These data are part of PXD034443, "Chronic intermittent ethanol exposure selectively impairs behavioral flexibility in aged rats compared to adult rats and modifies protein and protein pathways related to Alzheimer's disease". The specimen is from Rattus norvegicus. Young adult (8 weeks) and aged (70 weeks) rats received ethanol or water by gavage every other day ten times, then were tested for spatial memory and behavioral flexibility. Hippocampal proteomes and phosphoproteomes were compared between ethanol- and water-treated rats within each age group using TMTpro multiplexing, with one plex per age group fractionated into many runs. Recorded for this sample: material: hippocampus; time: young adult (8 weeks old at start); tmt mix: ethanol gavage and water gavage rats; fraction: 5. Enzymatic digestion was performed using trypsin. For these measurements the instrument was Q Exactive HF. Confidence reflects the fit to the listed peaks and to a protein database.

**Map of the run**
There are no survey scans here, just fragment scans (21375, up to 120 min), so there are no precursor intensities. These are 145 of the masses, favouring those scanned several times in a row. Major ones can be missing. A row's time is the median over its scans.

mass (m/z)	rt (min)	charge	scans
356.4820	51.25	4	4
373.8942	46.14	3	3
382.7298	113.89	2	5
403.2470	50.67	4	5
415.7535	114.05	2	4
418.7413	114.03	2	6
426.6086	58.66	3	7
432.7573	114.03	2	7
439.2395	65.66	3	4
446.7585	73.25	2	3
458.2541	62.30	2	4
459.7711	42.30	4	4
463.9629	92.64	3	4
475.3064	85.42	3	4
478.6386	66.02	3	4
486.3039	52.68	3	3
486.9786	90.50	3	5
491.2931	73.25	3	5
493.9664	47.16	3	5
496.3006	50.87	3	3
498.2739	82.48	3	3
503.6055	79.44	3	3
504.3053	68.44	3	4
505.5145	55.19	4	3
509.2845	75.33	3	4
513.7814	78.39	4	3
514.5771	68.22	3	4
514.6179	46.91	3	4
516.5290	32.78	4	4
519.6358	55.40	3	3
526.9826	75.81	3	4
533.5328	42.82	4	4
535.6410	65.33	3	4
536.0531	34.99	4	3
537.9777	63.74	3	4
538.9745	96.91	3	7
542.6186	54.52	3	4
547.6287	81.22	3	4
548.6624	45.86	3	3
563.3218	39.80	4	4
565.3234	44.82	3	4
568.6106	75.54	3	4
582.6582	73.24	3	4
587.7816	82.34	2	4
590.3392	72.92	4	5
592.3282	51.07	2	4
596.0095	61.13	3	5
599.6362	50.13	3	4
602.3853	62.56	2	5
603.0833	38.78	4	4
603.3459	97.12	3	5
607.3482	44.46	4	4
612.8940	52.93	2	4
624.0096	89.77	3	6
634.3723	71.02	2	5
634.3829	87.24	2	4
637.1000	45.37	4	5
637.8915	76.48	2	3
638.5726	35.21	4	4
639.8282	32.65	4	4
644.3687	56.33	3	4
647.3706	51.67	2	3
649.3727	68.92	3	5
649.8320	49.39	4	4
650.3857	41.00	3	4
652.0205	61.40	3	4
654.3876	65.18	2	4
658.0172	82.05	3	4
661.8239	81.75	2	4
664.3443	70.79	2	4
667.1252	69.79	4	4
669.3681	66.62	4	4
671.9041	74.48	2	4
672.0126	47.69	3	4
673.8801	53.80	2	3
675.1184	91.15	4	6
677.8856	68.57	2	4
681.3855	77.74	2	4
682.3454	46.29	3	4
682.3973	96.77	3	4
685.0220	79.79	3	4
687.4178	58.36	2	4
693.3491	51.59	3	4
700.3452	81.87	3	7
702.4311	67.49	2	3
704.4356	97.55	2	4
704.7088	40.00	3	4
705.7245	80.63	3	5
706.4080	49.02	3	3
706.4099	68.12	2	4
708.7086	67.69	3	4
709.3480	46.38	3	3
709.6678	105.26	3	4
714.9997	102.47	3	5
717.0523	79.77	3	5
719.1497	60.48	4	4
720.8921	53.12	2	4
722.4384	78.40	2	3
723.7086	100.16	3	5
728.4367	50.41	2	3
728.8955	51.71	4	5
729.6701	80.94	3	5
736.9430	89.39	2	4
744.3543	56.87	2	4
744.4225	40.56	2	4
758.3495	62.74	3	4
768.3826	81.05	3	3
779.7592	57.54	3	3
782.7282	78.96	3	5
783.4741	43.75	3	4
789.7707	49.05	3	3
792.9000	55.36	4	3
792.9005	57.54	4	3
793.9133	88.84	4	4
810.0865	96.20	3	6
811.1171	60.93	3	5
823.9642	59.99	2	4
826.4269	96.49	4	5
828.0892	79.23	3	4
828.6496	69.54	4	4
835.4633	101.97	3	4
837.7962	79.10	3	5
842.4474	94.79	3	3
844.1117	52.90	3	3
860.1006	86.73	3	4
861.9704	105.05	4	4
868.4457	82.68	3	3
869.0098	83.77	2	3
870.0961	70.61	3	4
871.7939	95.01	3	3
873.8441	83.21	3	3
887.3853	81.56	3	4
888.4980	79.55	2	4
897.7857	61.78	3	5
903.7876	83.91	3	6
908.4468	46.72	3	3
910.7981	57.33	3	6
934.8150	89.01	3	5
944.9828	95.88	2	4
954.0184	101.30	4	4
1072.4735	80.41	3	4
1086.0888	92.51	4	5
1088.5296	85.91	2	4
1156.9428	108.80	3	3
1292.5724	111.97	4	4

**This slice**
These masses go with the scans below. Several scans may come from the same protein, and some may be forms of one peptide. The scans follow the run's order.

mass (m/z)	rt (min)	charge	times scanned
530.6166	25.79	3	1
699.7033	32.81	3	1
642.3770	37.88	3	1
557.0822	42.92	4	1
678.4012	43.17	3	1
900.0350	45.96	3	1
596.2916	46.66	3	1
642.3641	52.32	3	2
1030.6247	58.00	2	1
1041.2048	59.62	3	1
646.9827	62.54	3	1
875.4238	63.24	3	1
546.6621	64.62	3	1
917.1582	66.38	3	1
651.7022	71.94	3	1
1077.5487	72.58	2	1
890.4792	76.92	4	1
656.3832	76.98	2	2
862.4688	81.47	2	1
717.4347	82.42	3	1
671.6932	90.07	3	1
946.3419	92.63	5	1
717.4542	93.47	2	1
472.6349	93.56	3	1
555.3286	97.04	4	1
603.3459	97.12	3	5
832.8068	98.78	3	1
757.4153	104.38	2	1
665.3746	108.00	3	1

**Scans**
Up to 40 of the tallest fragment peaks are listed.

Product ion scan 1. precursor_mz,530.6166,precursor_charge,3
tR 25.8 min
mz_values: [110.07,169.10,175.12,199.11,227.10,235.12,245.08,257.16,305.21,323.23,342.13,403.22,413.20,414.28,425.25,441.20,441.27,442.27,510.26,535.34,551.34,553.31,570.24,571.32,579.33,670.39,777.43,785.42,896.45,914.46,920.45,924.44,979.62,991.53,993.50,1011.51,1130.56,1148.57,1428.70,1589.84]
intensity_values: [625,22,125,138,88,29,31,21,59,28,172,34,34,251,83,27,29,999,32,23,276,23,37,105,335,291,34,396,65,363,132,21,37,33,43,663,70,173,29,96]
First choice: [TMTpro]-HHPEDVEPAVR
Reliability: 0.99
Runners-up: none
Marked peaks: 175.12 is y1 +R, 571.32 is y5, 670.39 is y6 +V, 785.42 is y7 +D, 914.46 is y8 +E, 1011.51 is y9 +P, 442.27 is b1 +[TMTpro]-H, 579.33 is b2 +H, 403.22 is b4 2+ +PE, 920.45 is b5 +D, 510.26 is b6 2+ +V, 1148.57 is b7 +E, 257.16 is y2-NH3, 425.25 is y4-NH3, 553.31 is y5-H2O, 896.45 is y8-H2O, 993.50 is y9-H2O, 1130.56 is b7-H2O, 414.28 is a1, 551.34 is a2, 1589.84 is prec, 169.10 is int(PA), 199.11 is int(PE-CO), 227.10 is int(PE), 235.12 is int(HP), 245.08 is int(ED), 342.13 is int(PED), 441.20 is int(PEDV), 570.24 is int(PEDVE), 110.07 is imm(H), 305.21 is tag ion

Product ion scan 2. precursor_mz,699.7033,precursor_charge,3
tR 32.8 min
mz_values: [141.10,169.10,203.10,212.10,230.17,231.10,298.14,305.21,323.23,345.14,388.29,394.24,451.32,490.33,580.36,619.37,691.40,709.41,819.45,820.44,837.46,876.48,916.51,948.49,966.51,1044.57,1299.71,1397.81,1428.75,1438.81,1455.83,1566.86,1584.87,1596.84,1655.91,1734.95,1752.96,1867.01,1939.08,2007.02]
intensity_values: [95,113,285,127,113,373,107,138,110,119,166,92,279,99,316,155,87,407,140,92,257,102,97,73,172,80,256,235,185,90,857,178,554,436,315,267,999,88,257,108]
First choice: TENPAEGK[TMTpro]EQEEK[TMTpro]
Reliability: 0.99
Runners-up: none
Marked peaks: 451.32 is y1 +K[TMTpro], 580.36 is y2 +E, 709.41 is y3 +E, 837.46 is y4 +Q, 966.51 is y5 +E, 1455.83 is y7 +GK[TMTpro], 1584.87 is y8 +E, 1655.91 is y9 +A, 1752.96 is y10 +P, 1867.01 is y11 +N, 231.10 is b2 +TE, 345.14 is b3 +N, 691.40 is y3-H2O, 819.45 is y4-H2O, 820.44 is y4-NH3, 948.49 is y5-H2O, 1438.81 is y7-NH3, 1566.86 is y8-H2O, 1734.95 is y10-H2O, 203.10 is a2, 141.10 is int(PA-CO), 169.10 is int(PA), 212.10 is int(NP), 298.14 is int(PAE), 490.33 is int(GK[TMTpro]), 619.37 is int(EGK[TMTpro]), 916.51 is int(PAEGK[TMTpro]E), 305.21 is tag ion

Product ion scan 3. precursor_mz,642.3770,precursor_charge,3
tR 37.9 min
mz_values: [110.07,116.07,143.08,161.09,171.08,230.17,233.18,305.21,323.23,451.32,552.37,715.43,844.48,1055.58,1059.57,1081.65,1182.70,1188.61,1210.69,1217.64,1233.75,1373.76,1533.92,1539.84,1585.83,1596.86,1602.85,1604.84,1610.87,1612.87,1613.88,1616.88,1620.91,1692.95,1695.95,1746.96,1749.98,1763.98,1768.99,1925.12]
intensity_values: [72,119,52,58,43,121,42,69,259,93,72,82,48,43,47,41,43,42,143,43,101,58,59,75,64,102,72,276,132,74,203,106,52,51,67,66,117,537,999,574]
First choice: [TMTpro]-K[TMTpro]ESQEYTK[TMTpro]
Reliability: 0.90
Runners-up: none
Marked peaks: 451.32 is y1 +K[TMTpro], 552.37 is y2 +T, 715.43 is y3 +Y, 844.48 is y4 +E, 1059.57 is y6 +SQ, 1188.61 is y7 +E, 1081.65 is b4, 1210.69 is b5 +E, 1373.76 is b6 +Y, 1182.70 is a5, 1925.12 is prec, 305.21 is tag ion

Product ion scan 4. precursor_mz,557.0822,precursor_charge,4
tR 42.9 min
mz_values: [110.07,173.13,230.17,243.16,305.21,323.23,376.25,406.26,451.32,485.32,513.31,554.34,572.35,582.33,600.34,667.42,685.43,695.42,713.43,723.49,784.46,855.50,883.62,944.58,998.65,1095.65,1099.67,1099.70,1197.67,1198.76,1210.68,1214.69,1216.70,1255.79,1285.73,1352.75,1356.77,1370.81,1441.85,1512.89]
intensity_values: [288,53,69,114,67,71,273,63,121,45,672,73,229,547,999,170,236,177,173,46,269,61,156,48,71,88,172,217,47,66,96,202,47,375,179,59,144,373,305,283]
First choice: [TMTpro]-AHSIAAN[Deamidated]GVTDK[TMTpro]K[TMTpro]
Reliability: 0.95
Runners-up: none
Marked peaks: 451.32 is y1 +K[TMTpro], 883.62 is y2 +K[TMTpro], 998.65 is y3 +D, 1099.70 is y4 +T, 1198.76 is y5 +V, 1255.79 is y6 +G, 1370.81 is y7 +N[Deamidated], 1441.85 is y8 +A, 1512.89 is y9 +A, 376.25 is b1 +[TMTpro]-A, 513.31 is b2 +H, 600.34 is b3 +S, 713.43 is b4 +I, 784.46 is b5 +A, 855.50 is b6 +A, 582.33 is b3-H2O, 695.42 is b4-H2O, 485.32 is a2, 572.35 is a3, 685.43 is a4, 110.07 is imm(H), 305.21 is tag ion

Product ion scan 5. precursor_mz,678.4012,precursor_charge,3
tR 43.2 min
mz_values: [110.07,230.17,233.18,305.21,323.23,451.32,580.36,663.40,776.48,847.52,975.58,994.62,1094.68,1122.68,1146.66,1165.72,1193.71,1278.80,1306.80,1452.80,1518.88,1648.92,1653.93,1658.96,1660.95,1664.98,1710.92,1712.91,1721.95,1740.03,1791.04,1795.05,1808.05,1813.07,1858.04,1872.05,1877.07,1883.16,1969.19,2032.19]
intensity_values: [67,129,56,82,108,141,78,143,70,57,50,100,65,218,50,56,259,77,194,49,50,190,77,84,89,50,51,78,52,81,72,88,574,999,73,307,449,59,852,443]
First choice: [TMTpro]-K[TMTpro]QEQALM[Oxidation]EK[TMTpro]
Reliability: 0.90
Runners-up: none
Marked peaks: 451.32 is y1 +K[TMTpro], 580.36 is y2 +E, 994.62 is b3 +[TMTpro]-K[TMTpro]QE, 1122.68 is b4 +Q, 1193.71 is b5 +A, 1306.80 is b6 +L, 663.40 is y3-CH4SO, 776.48 is y4-CH4SO, 847.52 is y5-CH4SO, 975.58 is y6-CH4SO, 1518.88 is b8-CH4SO, 1094.68 is a4, 1165.72 is a5, 1278.80 is a6, 305.21 is tag ion

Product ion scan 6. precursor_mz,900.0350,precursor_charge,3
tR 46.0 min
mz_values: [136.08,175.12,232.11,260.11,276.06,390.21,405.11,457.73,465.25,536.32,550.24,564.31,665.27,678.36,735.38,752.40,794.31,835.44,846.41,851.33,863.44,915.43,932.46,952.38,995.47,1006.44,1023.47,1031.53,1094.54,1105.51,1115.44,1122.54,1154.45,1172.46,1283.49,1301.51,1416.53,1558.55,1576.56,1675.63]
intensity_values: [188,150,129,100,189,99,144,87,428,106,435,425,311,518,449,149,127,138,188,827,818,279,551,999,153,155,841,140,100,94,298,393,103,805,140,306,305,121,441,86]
First choice: [TMTpro]-C[Carbamidomethyl]VNGQC[Carbamidomethyl]VC[Carbamidomethyl]DEGYTGEDC[Carbamidomethyl]SQR
Reliability: 0.99
Runners-up: none
Marked peaks: 175.12 is y1 +R, 390.21 is y3 +SQ, 550.24 is y4 +C[Carbamidomethyl], 665.27 is y5 +D, 794.31 is y6 +E, 851.33 is y7 +G, 952.38 is y8 +T, 1115.44 is y9 +Y, 1172.46 is y10 +G, 1301.51 is y11 +E, 1416.53 is y12 +D, 1576.56 is y13 +C[Carbamidomethyl], 1675.63 is y14 +V, 465.25 is b1 +[TMTpro]-C[Carbamidomethyl], 564.31 is b2 +V, 678.36 is b3 +N, 735.38 is b4 +G, 863.44 is b5 +Q, 1023.47 is b6 +C[Carbamidomethyl], 1122.54 is b7 +V, 1154.45 is y10-H2O, 1283.49 is y11-H2O, 1558.55 is y13-H2O, 846.41 is b5-NH3, 1006.44 is b6-NH3, 1105.51 is b7-NH3, 536.32 is a2, 835.44 is a5, 995.47 is a6, 1094.54 is a7, 232.11 is int(C[Carbamidomethyl]V-CO), 260.11 is int(C[Carbamidomethyl]V), 276.06 is int(C[Carbamidomethyl]D), 405.11 is int(C[Carbamidomethyl]DE), 136.08 is imm(Y)

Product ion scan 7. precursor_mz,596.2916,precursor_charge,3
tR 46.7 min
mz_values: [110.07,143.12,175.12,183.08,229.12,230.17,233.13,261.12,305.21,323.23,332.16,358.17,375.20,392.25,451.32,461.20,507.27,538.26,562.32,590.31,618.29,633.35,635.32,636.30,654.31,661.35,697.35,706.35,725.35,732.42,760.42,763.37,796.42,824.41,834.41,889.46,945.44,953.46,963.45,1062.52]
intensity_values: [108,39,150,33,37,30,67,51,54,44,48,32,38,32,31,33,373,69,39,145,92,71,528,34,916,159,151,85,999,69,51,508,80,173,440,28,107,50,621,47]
First choice: [TMTpro]-SDM[Oxidation]AVEAGAPYAER
Reliability: 0.99
Runners-up: none
Marked peaks: 175.12 is y1 +R, 375.20 is y3 +AE, 538.26 is y4 +Y, 635.32 is y5 +P, 706.35 is y6 +A, 763.37 is y7 +G, 834.41 is y8 +A, 963.45 is y9 +E, 1062.52 is y10 +V, 392.25 is b1 +[TMTpro]-S, 507.27 is b2 +D, 654.31 is b3 +M[Oxidation], 725.35 is b4 +A, 824.41 is b5 +V, 953.46 is b6 +E, 358.17 is y3-NH3, 261.12 is y4-NH3 2+, 618.29 is y5-NH3, 945.44 is y9-H2O, 590.31 is b3-CH4SO, 636.30 is b3-H2O, 661.35 is b4-CH4SO, 760.42 is b5-CH4SO, 889.46 is b6-CH4SO, 697.35 is a4, 796.42 is a5, 229.12 is int(VE), 332.16 is int(APY), 461.20 is int(PYAE), 305.21 is tag ion

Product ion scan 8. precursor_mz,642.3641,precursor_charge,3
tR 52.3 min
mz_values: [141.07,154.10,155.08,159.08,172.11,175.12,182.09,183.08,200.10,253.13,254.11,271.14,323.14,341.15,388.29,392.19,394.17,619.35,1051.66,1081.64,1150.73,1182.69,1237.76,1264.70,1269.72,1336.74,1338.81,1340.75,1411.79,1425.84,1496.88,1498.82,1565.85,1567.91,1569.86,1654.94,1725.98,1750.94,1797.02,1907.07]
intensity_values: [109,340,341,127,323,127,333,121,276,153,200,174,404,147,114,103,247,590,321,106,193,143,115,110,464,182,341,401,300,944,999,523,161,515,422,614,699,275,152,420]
First choice: QAASAASTSVK[TMTpro]PIFSR
Reliability: 0.99
Runners-up: none
Marked peaks: 175.12 is y1 +R, 619.35 is y5, 1051.66 is y6 +K[TMTpro], 1150.73 is y7 +V, 1237.76 is y8 +S, 1338.81 is y9 +T, 1425.84 is y10 +S, 1496.88 is y11 +A, 1567.91 is y12 +A, 1654.94 is y13 +S, 1725.98 is y14 +A, 1797.02 is y15 +A, 200.10 is b2 +QA, 271.14 is b3 +A, 392.19 is y3-NH3, 182.09 is b2-H2O, 183.08 is b2-NH3, 253.13 is b3-H2O, 254.11 is b3-NH3, 341.15 is b4-NH3, 172.11 is a2, 141.07 is int(AS-H2O), 159.08 is int(AS)

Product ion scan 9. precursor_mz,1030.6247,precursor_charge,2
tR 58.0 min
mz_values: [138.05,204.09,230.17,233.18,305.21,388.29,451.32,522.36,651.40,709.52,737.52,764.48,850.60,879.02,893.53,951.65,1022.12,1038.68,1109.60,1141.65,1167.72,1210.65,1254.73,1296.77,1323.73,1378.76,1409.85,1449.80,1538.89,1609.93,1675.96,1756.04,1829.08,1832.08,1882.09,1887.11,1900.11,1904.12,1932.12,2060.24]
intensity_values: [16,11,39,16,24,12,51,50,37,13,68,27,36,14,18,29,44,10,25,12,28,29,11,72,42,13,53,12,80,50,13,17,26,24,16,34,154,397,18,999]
First choice: [TMTpro]-K[TMTpro]LTSEEIEAK[TMTpro]
Reliability: 0.99
Runners-up: none
Marked peaks: 451.32 is y1 +K[TMTpro], 522.36 is y2 +A, 651.40 is y3 +E, 764.48 is y4 +I, 893.53 is y5 +E, 1109.60 is y7 +SE, 1210.65 is y8 +T, 1323.73 is y9 +L, 737.52 is b1 +[TMTpro]-K[TMTpro], 850.60 is b2 +L, 951.65 is b3 +T, 1038.68 is b4 +S, 1167.72 is b5 +E, 1296.77 is b6 +E, 1409.85 is b7 +I, 1538.89 is b8 +E, 1609.93 is b9 +A, 709.52 is a1, 1022.12 is prec-NH3 2+, 2060.24 is prec, 305.21 is tag ion

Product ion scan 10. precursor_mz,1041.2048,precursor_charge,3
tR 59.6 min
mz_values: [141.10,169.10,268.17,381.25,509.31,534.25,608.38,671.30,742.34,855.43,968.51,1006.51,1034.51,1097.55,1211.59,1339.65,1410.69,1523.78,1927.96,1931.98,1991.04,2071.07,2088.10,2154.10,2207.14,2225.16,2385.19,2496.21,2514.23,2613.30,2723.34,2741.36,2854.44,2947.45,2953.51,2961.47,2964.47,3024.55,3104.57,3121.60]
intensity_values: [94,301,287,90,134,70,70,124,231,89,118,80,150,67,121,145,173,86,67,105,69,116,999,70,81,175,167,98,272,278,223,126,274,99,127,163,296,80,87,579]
First choice: [TMTpro]-PAVLQVEC[Carbamidomethyl]HPYLAQNELIAHC[Carbamidomethyl]QAR
Reliability: 0.90
Runners-up: none
Marked peaks: 534.25 is y4, 671.30 is y5 +H, 742.34 is y6 +A, 855.43 is y7 +I, 968.51 is y8 +L, 1097.55 is y9 +E, 1211.59 is y10 +N, 1339.65 is y11 +Q, 1410.69 is y12 +A, 1523.78 is y13 +L, 2154.10 is b16, 3121.60 is prec

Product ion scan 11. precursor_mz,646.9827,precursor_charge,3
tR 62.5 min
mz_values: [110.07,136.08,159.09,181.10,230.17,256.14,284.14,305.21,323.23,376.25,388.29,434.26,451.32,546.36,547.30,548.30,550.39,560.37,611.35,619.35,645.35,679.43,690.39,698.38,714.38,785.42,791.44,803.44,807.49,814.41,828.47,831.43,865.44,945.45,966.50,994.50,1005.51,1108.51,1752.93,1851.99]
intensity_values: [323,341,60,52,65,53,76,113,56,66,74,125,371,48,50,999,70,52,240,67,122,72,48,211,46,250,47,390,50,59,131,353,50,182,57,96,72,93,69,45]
First choice: [TMTpro]-ENPWYC[Carbamidomethyl]SSC[Carbamidomethyl]K[TMTpro]
Reliability: 0.99
Runners-up: none
Marked peaks: 451.32 is y1 +K[TMTpro], 611.35 is y2 +C[Carbamidomethyl], 698.38 is y3 +S, 785.42 is y4 +S, 945.45 is y5 +C[Carbamidomethyl], 1108.51 is y6 +Y, 434.26 is b1 +[TMTpro]-E, 548.30 is b2 +N, 645.35 is b3 +P, 831.43 is b4 +W, 994.50 is b5 +Y, 814.41 is b4-NH3, 803.44 is a4, 966.50 is a5, 256.14 is int(PW-CO), 284.14 is int(PW), 136.08 is imm(Y), 159.09 is imm(W), 305.21 is tag ion

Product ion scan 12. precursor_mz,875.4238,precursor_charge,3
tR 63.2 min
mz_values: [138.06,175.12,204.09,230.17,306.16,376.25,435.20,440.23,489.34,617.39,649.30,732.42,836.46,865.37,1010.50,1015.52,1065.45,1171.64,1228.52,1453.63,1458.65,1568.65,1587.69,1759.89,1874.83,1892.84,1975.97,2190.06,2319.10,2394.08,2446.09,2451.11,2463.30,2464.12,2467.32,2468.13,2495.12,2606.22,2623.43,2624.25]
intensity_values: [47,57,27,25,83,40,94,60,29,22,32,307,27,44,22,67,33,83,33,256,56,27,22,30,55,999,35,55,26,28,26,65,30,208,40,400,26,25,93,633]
First choice: [TMTpro]-AIQDPARDPQYAESEVDEMR
Reliability: 0.99
Runners-up: none
Marked peaks: 175.12 is y1 +R, 306.16 is y2 +M, 435.20 is y3 +E, 649.30 is y5 +VD, 865.37 is y7 +SE, 1065.45 is y9 +AE, 1228.52 is y10 +Y, 1453.63 is y12 +PQ, 1568.65 is y13 +D, 1892.84 is y16 +PAR, 376.25 is b1 +[TMTpro]-A, 489.34 is b2 +I, 617.39 is b3 +Q, 732.42 is b4 +D, 1171.64 is b8, 1759.89 is b13, 1975.97 is b15 +SE, 2190.06 is b17 +VD, 2319.10 is b18 +E, 1874.83 is y16-H2O, 2624.25 is prec, 440.23 is int(DPAR)

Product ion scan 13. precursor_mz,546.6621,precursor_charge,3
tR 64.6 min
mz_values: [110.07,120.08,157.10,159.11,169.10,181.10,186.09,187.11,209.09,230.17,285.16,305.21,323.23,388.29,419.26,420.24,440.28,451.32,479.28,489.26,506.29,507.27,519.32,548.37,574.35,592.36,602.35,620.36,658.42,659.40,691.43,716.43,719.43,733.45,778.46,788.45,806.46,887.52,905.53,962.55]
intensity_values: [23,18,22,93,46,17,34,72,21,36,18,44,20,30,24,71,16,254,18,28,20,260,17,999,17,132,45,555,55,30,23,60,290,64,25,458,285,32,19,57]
First choice: [TMTpro]-DSIVSVGQPK[TMTpro]
Reliability: 0.99
Runners-up: none
Marked peaks: 451.32 is y1 +K[TMTpro], 548.37 is y2 +P, 733.45 is y4 +GQ, 420.24 is b1 +[TMTpro]-D, 507.27 is b2 +S, 620.36 is b3 +I, 719.43 is b4 +V, 806.46 is b5 +S, 905.53 is b6 +V, 962.55 is b7 +G, 658.42 is y3-H2O, 659.40 is y3-NH3, 716.43 is y4-NH3, 489.26 is b2-H2O, 602.35 is b3-H2O, 788.45 is b5-H2O, 887.52 is b6-H2O, 479.28 is a2, 592.36 is a3, 691.43 is a4, 778.46 is a5, 157.10 is int(VG), 159.11 is int(VS-CO), 169.10 is int(VS-H2O), 186.09 is int(GQ), 187.11 is int(VS), 285.16 is int(VGQ), 305.21 is tag ion

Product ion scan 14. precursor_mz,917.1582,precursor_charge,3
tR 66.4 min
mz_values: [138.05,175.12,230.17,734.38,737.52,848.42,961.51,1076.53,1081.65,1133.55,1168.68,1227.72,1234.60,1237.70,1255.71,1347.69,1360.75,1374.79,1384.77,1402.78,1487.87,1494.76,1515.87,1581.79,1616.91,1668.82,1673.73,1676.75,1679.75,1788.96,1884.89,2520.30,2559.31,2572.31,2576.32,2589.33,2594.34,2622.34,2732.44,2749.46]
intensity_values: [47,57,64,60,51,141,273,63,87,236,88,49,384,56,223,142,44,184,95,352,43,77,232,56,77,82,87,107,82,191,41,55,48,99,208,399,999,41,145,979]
First choice: [TMTpro]-K[TMTpro]QSESSFITGDINSSASLNR
Reliability: 0.99
Runners-up: none
Marked peaks: 175.12 is y1 +R, 734.38 is y7, 848.42 is y8 +N, 961.51 is y9 +I, 1076.53 is y10 +D, 1133.55 is y11 +G, 1234.60 is y12 +T, 1347.69 is y13 +I, 1494.76 is y14 +F, 1581.79 is y15 +S, 1668.82 is y16 +S, 1884.89 is y18 +SE, 737.52 is b1 +[TMTpro]-K[TMTpro], 1081.65 is b4 +QSE, 1168.68 is b5 +S, 1255.71 is b6 +S, 1402.78 is b7 +F, 1515.87 is b8 +I, 1616.91 is b9 +T, 1788.96 is b11 +GD, 1237.70 is b6-H2O, 1384.77 is b7-H2O, 1227.72 is a6, 1374.79 is a7, 1487.87 is a8, 2749.46 is prec

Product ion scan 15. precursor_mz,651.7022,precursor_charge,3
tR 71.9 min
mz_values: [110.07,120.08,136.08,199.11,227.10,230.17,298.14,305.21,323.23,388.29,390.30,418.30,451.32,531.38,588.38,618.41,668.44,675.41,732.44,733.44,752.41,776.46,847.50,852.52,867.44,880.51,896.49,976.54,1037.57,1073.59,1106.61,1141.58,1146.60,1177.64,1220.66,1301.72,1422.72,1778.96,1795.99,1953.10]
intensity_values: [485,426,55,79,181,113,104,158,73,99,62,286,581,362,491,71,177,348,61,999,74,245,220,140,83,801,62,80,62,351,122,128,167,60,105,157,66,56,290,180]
First choice: [TMTpro]-LISDFPEATSHK[TMTpro]
Reliability: 0.99
Runners-up: none
Marked peaks: 451.32 is y1 +K[TMTpro], 588.38 is y2 +H, 675.41 is y3 +S, 776.46 is y4 +T, 847.50 is y5 +A, 976.54 is y6 +E, 1073.59 is y7 +P, 1220.66 is y8 +F, 1422.72 is y10 +SD, 418.30 is b1 +[TMTpro]-L, 531.38 is b2 +I, 618.41 is b3 +S, 733.44 is b4 +D, 880.51 is b5 +F, 1106.61 is b7 +PE, 1177.64 is b8 +A, 390.30 is a1, 852.52 is a5, 1953.10 is prec, 199.11 is int(PE-CO), 227.10 is int(PE), 298.14 is int(PEA), 110.07 is imm(H), 120.08 is imm(F), 305.21 is tag ion

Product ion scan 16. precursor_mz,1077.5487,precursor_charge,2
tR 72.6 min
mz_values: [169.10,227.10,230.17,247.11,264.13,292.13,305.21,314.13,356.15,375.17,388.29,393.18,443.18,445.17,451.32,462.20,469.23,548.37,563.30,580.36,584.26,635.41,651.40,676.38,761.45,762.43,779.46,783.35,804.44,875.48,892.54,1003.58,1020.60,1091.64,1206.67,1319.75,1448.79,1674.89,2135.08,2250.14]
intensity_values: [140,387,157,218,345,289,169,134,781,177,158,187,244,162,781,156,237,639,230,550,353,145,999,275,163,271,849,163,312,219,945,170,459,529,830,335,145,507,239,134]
First choice: QYTSPEEIDAQLQAEK[TMTpro]
Reliability: 0.99
Runners-up: none
Marked peaks: 451.32 is y1 +K[TMTpro], 580.36 is y2 +E, 651.40 is y3 +A, 779.46 is y4 +Q, 892.54 is y5 +L, 1020.60 is y6 +Q, 1091.64 is y7 +A, 1206.67 is y8 +D, 1319.75 is y9 +I, 1448.79 is y10 +E, 1674.89 is y12 +PE, 292.13 is b2 +QY, 393.18 is b3 +T, 761.45 is y4-H2O, 762.43 is y4-NH3, 1003.58 is y6-NH3, 375.17 is b3-H2O, 462.20 is b4-H2O, 264.13 is a2, 227.10 is int(PE), 356.15 is int(PEE), 443.18 is int(SPEE), 469.23 is int(PEEI), 584.26 is int(PEEID), 305.21 is tag ion

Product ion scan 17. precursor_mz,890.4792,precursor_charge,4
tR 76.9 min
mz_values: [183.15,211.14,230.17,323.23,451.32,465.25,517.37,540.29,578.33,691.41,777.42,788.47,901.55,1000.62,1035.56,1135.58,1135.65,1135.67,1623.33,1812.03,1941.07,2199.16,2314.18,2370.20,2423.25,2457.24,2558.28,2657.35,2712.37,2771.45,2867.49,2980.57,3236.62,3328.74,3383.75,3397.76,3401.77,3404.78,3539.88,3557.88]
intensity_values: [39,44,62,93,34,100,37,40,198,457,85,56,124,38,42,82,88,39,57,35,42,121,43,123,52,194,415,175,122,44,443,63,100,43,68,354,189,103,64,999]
First choice: [TMTpro]-C[Carbamidomethyl]ILPLVTSGDEEEEK[TMTpro]DYK[TMTpro]GPNPR
Reliability: 0.99
Runners-up: none
Marked peaks: 540.29 is y5, 1135.65 is y7 +YK[TMTpro], 1812.03 is y10 +EK[TMTpro]D, 1941.07 is y11 +E, 1035.56 is y12 2+ +E, 2199.16 is y13 +E, 2314.18 is y14 +D, 2771.45 is y19, 465.25 is b1 +[TMTpro]-C[Carbamidomethyl], 578.33 is b2 +I, 691.41 is b3 +L, 788.47 is b4 +P, 901.55 is b5 +L, 1000.62 is b6 +V

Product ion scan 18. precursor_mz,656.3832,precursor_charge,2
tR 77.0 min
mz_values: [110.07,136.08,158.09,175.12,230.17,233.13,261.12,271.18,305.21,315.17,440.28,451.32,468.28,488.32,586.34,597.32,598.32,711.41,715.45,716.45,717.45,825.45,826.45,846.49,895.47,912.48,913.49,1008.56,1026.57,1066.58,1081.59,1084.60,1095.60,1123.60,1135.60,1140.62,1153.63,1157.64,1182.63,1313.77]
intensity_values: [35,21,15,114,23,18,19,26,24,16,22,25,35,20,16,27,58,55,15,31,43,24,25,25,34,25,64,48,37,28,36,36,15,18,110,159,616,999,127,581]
First choice: [TMTpro]-YEINSLIR
Reliability: 0.90
Runners-up: none
Marked peaks: 175.12 is y1 +R, 488.32 is y4 +SLI, 715.45 is y6 +IN, 468.28 is b1 +[TMTpro]-Y, 597.32 is b2 +E, 158.09 is y1-NH3, 271.18 is y2-NH3, 440.28 is a1, 136.08 is imm(Y), 305.21 is tag ion

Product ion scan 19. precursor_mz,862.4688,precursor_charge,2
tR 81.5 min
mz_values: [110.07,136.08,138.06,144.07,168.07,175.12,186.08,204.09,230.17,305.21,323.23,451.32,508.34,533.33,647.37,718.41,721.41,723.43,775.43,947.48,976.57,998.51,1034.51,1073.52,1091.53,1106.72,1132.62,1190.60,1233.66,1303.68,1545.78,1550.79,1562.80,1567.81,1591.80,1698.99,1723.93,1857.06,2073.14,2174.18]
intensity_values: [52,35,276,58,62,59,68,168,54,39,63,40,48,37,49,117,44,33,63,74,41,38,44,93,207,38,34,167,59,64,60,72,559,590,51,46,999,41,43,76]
First choice: [TMTpro]-GETASLLC[Carbamidomethyl]NISVR
Reliability: 0.90
Runners-up: none
Marked peaks: 175.12 is y1 +R, 1132.62 is y10, 1233.66 is y11 +T, 976.57 is b7, 1723.93 is prec, 305.21 is tag ion

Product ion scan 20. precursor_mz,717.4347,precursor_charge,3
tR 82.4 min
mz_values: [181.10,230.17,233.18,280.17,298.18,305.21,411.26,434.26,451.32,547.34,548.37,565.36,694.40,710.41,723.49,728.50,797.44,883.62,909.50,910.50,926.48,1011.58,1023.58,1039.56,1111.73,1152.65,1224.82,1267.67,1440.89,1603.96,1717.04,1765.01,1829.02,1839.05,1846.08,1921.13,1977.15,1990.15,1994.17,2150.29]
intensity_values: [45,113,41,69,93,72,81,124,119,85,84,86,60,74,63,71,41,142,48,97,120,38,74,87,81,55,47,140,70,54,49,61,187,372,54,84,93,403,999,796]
First choice: [TMTpro]-ELYSEILDK[TMTpro]K[TMTpro]
Reliability: 0.99
Runners-up: none
Marked peaks: 451.32 is y1 +K[TMTpro], 883.62 is y2 +K[TMTpro], 1111.73 is y4 +LD, 1224.82 is y5 +I, 1440.89 is y7 +SE, 1603.96 is y8 +Y, 1717.04 is y9 +L, 434.26 is b1 +[TMTpro]-E, 547.34 is b2 +L, 710.41 is b3 +Y, 797.44 is b4 +S, 926.48 is b5 +E, 1039.56 is b6 +I, 1152.65 is b7 +L, 1267.67 is b8 +D, 2150.29 is prec, 305.21 is tag ion

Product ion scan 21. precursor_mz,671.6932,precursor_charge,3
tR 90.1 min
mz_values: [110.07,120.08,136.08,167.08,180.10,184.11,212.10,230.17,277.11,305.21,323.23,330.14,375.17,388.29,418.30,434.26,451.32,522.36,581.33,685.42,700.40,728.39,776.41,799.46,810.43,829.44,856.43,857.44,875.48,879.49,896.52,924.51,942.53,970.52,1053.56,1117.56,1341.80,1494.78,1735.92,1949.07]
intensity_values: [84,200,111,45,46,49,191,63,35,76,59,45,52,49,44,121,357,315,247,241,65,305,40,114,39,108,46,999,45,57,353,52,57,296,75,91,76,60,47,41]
First choice: [TMTpro]-EFFEIM[Oxidation]PNYAK[TMTpro]
Reliability: 0.99
Runners-up: none
Marked peaks: 451.32 is y1 +K[TMTpro], 522.36 is y2 +A, 685.42 is y3 +Y, 799.46 is y4 +N, 896.52 is y5 +P, 434.26 is b1 +[TMTpro]-E, 581.33 is b2 +F, 728.39 is b3 +F, 857.44 is b4 +E, 970.52 is b5 +I, 1117.56 is b6 +M[Oxidation], 879.49 is y5-NH3, 1053.56 is b6-CH4SO, 700.40 is a3, 829.44 is a4, 942.53 is a5, 184.11 is int(PN-CO), 212.10 is int(PN), 375.17 is int(PNY), 120.08 is imm(F), 136.08 is imm(Y), 305.21 is tag ion

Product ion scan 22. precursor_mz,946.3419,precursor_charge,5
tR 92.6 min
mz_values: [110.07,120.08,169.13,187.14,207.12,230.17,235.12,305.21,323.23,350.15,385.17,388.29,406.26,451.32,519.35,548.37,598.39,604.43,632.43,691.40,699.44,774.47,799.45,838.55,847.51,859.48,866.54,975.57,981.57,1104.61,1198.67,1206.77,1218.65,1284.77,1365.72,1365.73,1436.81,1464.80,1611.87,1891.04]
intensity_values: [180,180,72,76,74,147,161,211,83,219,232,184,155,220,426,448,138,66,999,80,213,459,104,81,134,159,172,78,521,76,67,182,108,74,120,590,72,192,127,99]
First choice: [TMTpro]-TILPHDPTADVFVTPAEEK[TMTpro]PIEVQWVK[TMTpro]PEPK[TMTpro]
Reliability: 0.90
Runners-up: none
Marked peaks: 451.32 is y1 +K[TMTpro], 548.37 is y2 +P, 774.47 is y4 +PE, 1206.77 is y5 +K[TMTpro], 406.26 is b1 +[TMTpro]-T, 519.35 is b2 +I, 632.43 is b3 +L, 866.54 is b5 +PH, 981.57 is b6 +D, 1365.73 is b10, 1464.80 is b11 +V, 1611.87 is b12 +F, 1891.04 is b15-H2O, 604.43 is a3, 838.55 is a5, 1436.81 is a11, 207.12 is int(PH-CO), 235.12 is int(PH), 350.15 is int(PHD), 385.17 is int(DPTA), 691.40 is int(EEK[TMTpro]), 859.48 is int(PAEEK[TMTpro]), 110.07 is imm(H), 120.08 is imm(F), 305.21 is tag ion

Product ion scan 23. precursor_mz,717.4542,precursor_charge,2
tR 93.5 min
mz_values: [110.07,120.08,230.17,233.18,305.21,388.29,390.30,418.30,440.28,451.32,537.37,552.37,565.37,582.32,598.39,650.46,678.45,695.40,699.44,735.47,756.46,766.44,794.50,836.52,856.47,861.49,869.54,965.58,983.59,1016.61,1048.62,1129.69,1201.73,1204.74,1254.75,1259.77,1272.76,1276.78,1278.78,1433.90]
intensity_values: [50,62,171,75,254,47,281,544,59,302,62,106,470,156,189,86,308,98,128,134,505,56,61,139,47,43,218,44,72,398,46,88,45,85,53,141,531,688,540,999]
First choice: [TMTpro]-IFIGTFK[TMTpro]
Reliability: 0.99
Runners-up: none
Marked peaks: 451.32 is y1 +K[TMTpro], 598.39 is y2 +F, 699.44 is y3 +T, 756.46 is y4 +G, 869.54 is y5 +I, 1016.61 is y6 +F, 418.30 is b1 +[TMTpro]-I, 565.37 is b2 +F, 678.45 is b3 +I, 735.47 is b4 +G, 836.52 is b5 +T, 983.59 is b6 +F, 965.58 is b6-H2O, 390.30 is a1, 537.37 is a2, 650.46 is a3, 1433.90 is prec, 120.08 is imm(F), 305.21 is tag ion

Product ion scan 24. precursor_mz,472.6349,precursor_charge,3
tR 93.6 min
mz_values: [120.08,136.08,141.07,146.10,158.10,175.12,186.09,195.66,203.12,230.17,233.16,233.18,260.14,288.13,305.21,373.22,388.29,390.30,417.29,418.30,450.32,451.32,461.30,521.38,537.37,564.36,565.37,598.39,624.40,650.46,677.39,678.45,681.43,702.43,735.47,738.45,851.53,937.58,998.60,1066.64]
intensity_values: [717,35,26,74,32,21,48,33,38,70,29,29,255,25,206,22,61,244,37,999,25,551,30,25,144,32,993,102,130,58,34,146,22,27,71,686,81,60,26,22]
Compared with scan 23, the neutral mass is about 18.01 Da lighter. Shared peaks include scan 23's b1, b2, b3, b4, y1 and y2. Shifted by that mass: scan 23's y3 to 681.43, y4 to 738.45, y5 to 851.53, y6 to 998.60.
First choice: [TMTpro]-IFIGT[Dehydrated]FK[TMTpro]
Reliability: 0.90
Runners-up: none
Marked peaks: 451.32 is y1 +K[TMTpro], 598.39 is y2 +F, 681.43 is y3 +T[Dehydrated], 738.45 is y4 +G, 851.53 is y5 +I, 998.60 is y6 +F, 418.30 is b1 +[TMTpro]-I, 565.37 is b2 +F, 678.45 is b3 +I, 735.47 is b4 +G, 390.30 is a1, 537.37 is a2, 650.46 is a3, 141.07 is int(GT[Dehydrated]), 288.13 is int(GT[Dehydrated]F), 120.08 is imm(F), 305.21 is tag ion

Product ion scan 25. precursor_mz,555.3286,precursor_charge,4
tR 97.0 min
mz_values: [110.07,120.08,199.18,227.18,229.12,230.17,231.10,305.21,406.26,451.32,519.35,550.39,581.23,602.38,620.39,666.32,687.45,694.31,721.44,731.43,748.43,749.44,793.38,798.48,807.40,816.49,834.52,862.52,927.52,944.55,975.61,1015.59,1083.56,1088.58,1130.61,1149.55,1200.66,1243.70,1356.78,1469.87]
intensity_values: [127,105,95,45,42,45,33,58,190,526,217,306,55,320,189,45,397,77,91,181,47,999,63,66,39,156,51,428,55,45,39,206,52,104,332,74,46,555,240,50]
First choice: [TMTpro]-TLTELILDAQEHVK[TMTpro]
Reliability: 0.99
Runners-up: none
Marked peaks: 451.32 is y1 +K[TMTpro], 550.39 is y2 +V, 687.45 is y3 +H, 816.49 is y4 +E, 944.55 is y5 +Q, 1015.59 is y6 +A, 1130.61 is y7 +D, 1243.70 is y8 +L, 1356.78 is y9 +I, 1469.87 is y10 +L, 406.26 is b1 +[TMTpro]-T, 519.35 is b2 +L, 620.39 is b3 +T, 749.44 is b4 +E, 862.52 is b5 +L, 975.61 is b6 +I, 798.48 is y4-H2O, 927.52 is y5-NH3, 602.38 is b3-H2O, 731.43 is b4-H2O, 721.44 is a4, 834.52 is a5, 199.18 is int(LI-CO), 227.18 is int(LI), 229.12 is int(LD), 231.10 is int(TE), 110.07 is imm(H), 305.21 is tag ion

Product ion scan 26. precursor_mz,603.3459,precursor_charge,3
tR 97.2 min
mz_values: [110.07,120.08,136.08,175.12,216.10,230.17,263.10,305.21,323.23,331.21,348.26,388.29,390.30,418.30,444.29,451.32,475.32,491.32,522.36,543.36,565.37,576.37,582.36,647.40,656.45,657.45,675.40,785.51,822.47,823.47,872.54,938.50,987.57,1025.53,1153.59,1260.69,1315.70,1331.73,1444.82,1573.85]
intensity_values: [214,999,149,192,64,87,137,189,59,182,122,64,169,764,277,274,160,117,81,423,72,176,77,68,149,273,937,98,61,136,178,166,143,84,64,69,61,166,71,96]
First choice: [TMTpro]-LGEAFDSQLVIGVR
Reliability: 0.99
Runners-up: none
Marked peaks: 175.12 is y1 +R, 331.21 is y3 +GV, 444.29 is y4 +I, 543.36 is y5 +V, 656.45 is y6 +L, 418.30 is b1 +[TMTpro]-L, 475.32 is b2 +G, 675.40 is b4 +EA, 822.47 is b5 +F, 1315.70 is y12-H2O, 390.30 is a1, 647.40 is a4, 216.10 is int(SQ), 263.10 is int(FD), 120.08 is imm(F), 305.21 is tag ion

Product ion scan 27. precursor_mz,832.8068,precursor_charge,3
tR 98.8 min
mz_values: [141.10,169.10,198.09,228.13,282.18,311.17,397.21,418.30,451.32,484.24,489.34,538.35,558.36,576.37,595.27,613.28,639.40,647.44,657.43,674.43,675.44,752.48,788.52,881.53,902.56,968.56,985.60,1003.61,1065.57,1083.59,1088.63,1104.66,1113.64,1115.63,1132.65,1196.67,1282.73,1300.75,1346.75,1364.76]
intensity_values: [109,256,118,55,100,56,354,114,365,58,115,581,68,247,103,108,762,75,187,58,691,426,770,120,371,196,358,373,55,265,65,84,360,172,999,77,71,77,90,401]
First choice: [TMTpro]-LASVLNTEPALDSELTSK[TMTpro]
Reliability: 0.99
Runners-up: none
Marked peaks: 451.32 is y1 +K[TMTpro], 538.35 is y2 +S, 639.40 is y3 +T, 752.48 is y4 +L, 881.53 is y5 +E, 968.56 is y6 +S, 1083.59 is y7 +D, 1196.67 is y8 +L, 1364.76 is y10 +PA, 418.30 is b1 +[TMTpro]-L, 489.34 is b2 +A, 576.37 is b3 +S, 675.44 is b4 +V, 788.52 is b5 +L, 902.56 is b6 +N, 1003.61 is b7 +T, 1132.65 is b8 +E, 1300.75 is b10 +PA, 1065.57 is y7-H2O, 1346.75 is y10-H2O, 558.36 is b3-H2O, 657.43 is b4-H2O, 985.60 is b7-H2O, 1115.63 is b8-NH3, 1282.73 is b10-H2O, 647.44 is a4, 1104.66 is a8, 141.10 is int(PA-CO), 169.10 is int(PA), 228.13 is int(LN), 282.18 is int(PAL), 397.21 is int(PALD), 484.24 is int(PALDS), 613.28 is int(PALDSE)

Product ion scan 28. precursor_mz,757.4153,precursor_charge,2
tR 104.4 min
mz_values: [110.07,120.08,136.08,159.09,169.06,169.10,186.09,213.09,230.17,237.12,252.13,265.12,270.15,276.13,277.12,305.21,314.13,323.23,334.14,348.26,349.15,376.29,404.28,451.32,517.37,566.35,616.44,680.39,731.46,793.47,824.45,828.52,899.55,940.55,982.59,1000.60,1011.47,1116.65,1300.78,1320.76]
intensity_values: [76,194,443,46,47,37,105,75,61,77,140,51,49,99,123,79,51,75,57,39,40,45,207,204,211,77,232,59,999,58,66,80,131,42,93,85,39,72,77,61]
First choice: [TMTpro]-VLVDPATYGQF
Reliability: 0.99
Runners-up: none
Marked peaks: 404.28 is b1 +[TMTpro]-V, 517.37 is b2 +L, 616.44 is b3 +V, 731.46 is b4 +D, 828.52 is b5 +P, 899.55 is b6 +A, 1000.60 is b7 +T, 276.13 is y2-H2O, 277.12 is y2-NH3, 334.14 is y3-NH3, 982.59 is b7-H2O, 376.29 is a1, 169.10 is int(PA), 186.09 is int(GQ), 213.09 is int(DP), 237.12 is int(TY-CO), 252.13 is int(PAT-H2O), 265.12 is int(TY), 270.15 is int(PAT), 349.15 is int(YGQ), 120.08 is imm(F), 136.08 is imm(Y), 305.21 is tag ion

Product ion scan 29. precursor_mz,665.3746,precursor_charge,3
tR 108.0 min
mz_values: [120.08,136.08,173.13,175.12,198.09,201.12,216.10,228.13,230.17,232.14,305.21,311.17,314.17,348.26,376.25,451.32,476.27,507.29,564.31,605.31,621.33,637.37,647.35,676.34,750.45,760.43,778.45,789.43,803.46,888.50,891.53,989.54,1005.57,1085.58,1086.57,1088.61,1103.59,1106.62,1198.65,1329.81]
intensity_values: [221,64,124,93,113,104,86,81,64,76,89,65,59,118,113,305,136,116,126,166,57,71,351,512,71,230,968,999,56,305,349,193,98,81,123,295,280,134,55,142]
First choice: [TMTpro]-AMGTLLNTVIAEMIGR
Reliability: 0.99
Runners-up: none
Marked peaks: 175.12 is y1 +R, 232.14 is y2 +G, 476.27 is y4 +MI, 605.31 is y5 +E, 676.34 is y6 +A, 789.43 is y7 +I, 888.50 is y8 +V, 989.54 is y9 +T, 1103.59 is y10 +N, 376.25 is b1 +[TMTpro]-A, 507.29 is b2 +M, 564.31 is b3 +G, 778.45 is b5 +TL, 891.53 is b6 +L, 1005.57 is b7 +N, 1106.62 is b8 +T, 1085.58 is y10-H2O, 1086.57 is y10-NH3, 1198.65 is y11-H2O, 647.35 is b4-H2O, 760.43 is b5-H2O, 1088.61 is b8-H2O, 348.26 is a1, 750.45 is a5, 173.13 is int(TV-CO), 198.09 is int(NT-H2O), 201.12 is int(TV), 216.10 is int(NT), 228.13 is int(LN), 314.17 is int(IAE), 305.21 is tag ion

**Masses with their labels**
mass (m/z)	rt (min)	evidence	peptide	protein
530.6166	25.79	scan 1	[TMTpro]-HHPEDVEPAVR	Akr1a1
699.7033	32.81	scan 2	TENPAEGK[TMTpro]EQEEK[TMTpro]	Matr3
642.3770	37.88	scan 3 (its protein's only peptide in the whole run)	[TMTpro]-K[TMTpro]ESQEYTK[TMTpro]	Phax (rests on one peptide)
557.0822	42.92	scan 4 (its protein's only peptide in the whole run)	[TMTpro]-AHSIAAN[Deamidated]GVTDK[TMTpro]K[TMTpro]	Elovl2 (rests on one peptide)
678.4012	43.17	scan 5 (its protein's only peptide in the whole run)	[TMTpro]-K[TMTpro]QEQALM[Oxidation]EK[TMTpro]	Fmnl2 (rests on one peptide)
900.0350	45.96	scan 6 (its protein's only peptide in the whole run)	[TMTpro]-C[Carbamidomethyl]VNGQC[Carbamidomethyl]VC[Carbamidomethyl]DEGYTGEDC[Carbamidomethyl]SQR	Tnc (rests on one peptide)
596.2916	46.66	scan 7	[TMTpro]-SDM[Oxidation]AVEAGAPYAER	Igsf8
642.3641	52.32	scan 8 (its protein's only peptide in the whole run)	QAASAASTSVK[TMTpro]PIFSR	Ndufa6 (rests on one peptide)
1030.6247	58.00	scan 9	[TMTpro]-K[TMTpro]LTSEEIEAK[TMTpro]	Cul5
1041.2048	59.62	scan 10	[TMTpro]-PAVLQVEC[Carbamidomethyl]HPYLAQNELIAHC[Carbamidomethyl]QAR	Akr1a1
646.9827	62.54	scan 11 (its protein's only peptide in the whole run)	[TMTpro]-ENPWYC[Carbamidomethyl]SSC[Carbamidomethyl]K[TMTpro]	Usp11 (rests on one peptide)
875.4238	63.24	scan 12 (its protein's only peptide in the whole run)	[TMTpro]-AIQDPARDPQYAESEVDEMR	Dync2li1 (rests on one peptide)
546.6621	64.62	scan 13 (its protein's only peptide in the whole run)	[TMTpro]-DSIVSVGQPK[TMTpro]	Sv2c (rests on one peptide)
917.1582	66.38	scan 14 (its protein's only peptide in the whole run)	[TMTpro]-K[TMTpro]QSESSFITGDINSSASLNR	Adgrl3 (rests on one peptide)
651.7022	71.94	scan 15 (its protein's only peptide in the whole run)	[TMTpro]-LISDFPEATSHK[TMTpro]	Kng1 (rests on one peptide)
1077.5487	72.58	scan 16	QYTSPEEIDAQLQAEK[TMTpro]	Pdap1
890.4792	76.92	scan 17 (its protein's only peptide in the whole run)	[TMTpro]-C[Carbamidomethyl]ILPLVTSGDEEEEK[TMTpro]DYK[TMTpro]GPNPR	Erlec1 (rests on one peptide)
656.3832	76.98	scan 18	[TMTpro]-YEINSLIR	Vcan
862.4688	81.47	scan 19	[TMTpro]-GETASLLC[Carbamidomethyl]NISVR	Igsf8
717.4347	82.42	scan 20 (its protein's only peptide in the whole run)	[TMTpro]-ELYSEILDK[TMTpro]K[TMTpro]	Mrpl28 (rests on one peptide)
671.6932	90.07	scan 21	[TMTpro]-EFFEIM[Oxidation]PNYAK[TMTpro]	Pccb
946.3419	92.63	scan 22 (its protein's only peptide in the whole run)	[TMTpro]-TILPHDPTADVFVTPAEEK[TMTpro]PIEVQWVK[TMTpro]PEPK[TMTpro]	Brix1 (rests on one peptide)
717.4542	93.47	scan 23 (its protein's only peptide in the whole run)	[TMTpro]-IFIGTFK[TMTpro]	Snrpb (or a close relative) (rests on one peptide)
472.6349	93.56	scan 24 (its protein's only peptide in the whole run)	[TMTpro]-IFIGT[Dehydrated]FK[TMTpro]	Snrpb (or a close relative) (rests on one peptide)
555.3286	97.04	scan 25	[TMTpro]-TLTELILDAQEHVK[TMTpro]	Ubtf
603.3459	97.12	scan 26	[TMTpro]-LGEAFDSQLVIGVR	Cul5
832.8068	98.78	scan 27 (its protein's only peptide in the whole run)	[TMTpro]-LASVLNTEPALDSELTSK[TMTpro]	Dpp3 (rests on one peptide)
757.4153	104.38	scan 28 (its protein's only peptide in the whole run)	[TMTpro]-VLVDPATYGQF	Gsn (rests on one peptide)
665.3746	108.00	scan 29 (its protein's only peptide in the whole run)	[TMTpro]-AMGTLLNTVIAEMIGR	Zw10 (rests on one peptide)

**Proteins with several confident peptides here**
- Scans 1 and 10: 2 peptides of Aldo-keto reductase family 1 member A1 (Akr1a1, P51635). These scans cover residues 86-96 and 180-203 of its 325 residues.
- Scans 7 and 19: 2 peptides of Immunoglobulin superfamily member 8 (Igsf8, A0A8I6ANQ3). These scans cover residues 272-285 and 503-515 of its 661 residues.
- Scans 9 and 26: 2 peptides of Cullin-5 (Cul5, Q9JJ31). These scans cover residues 168-181 and 424-433 of its 780 residues.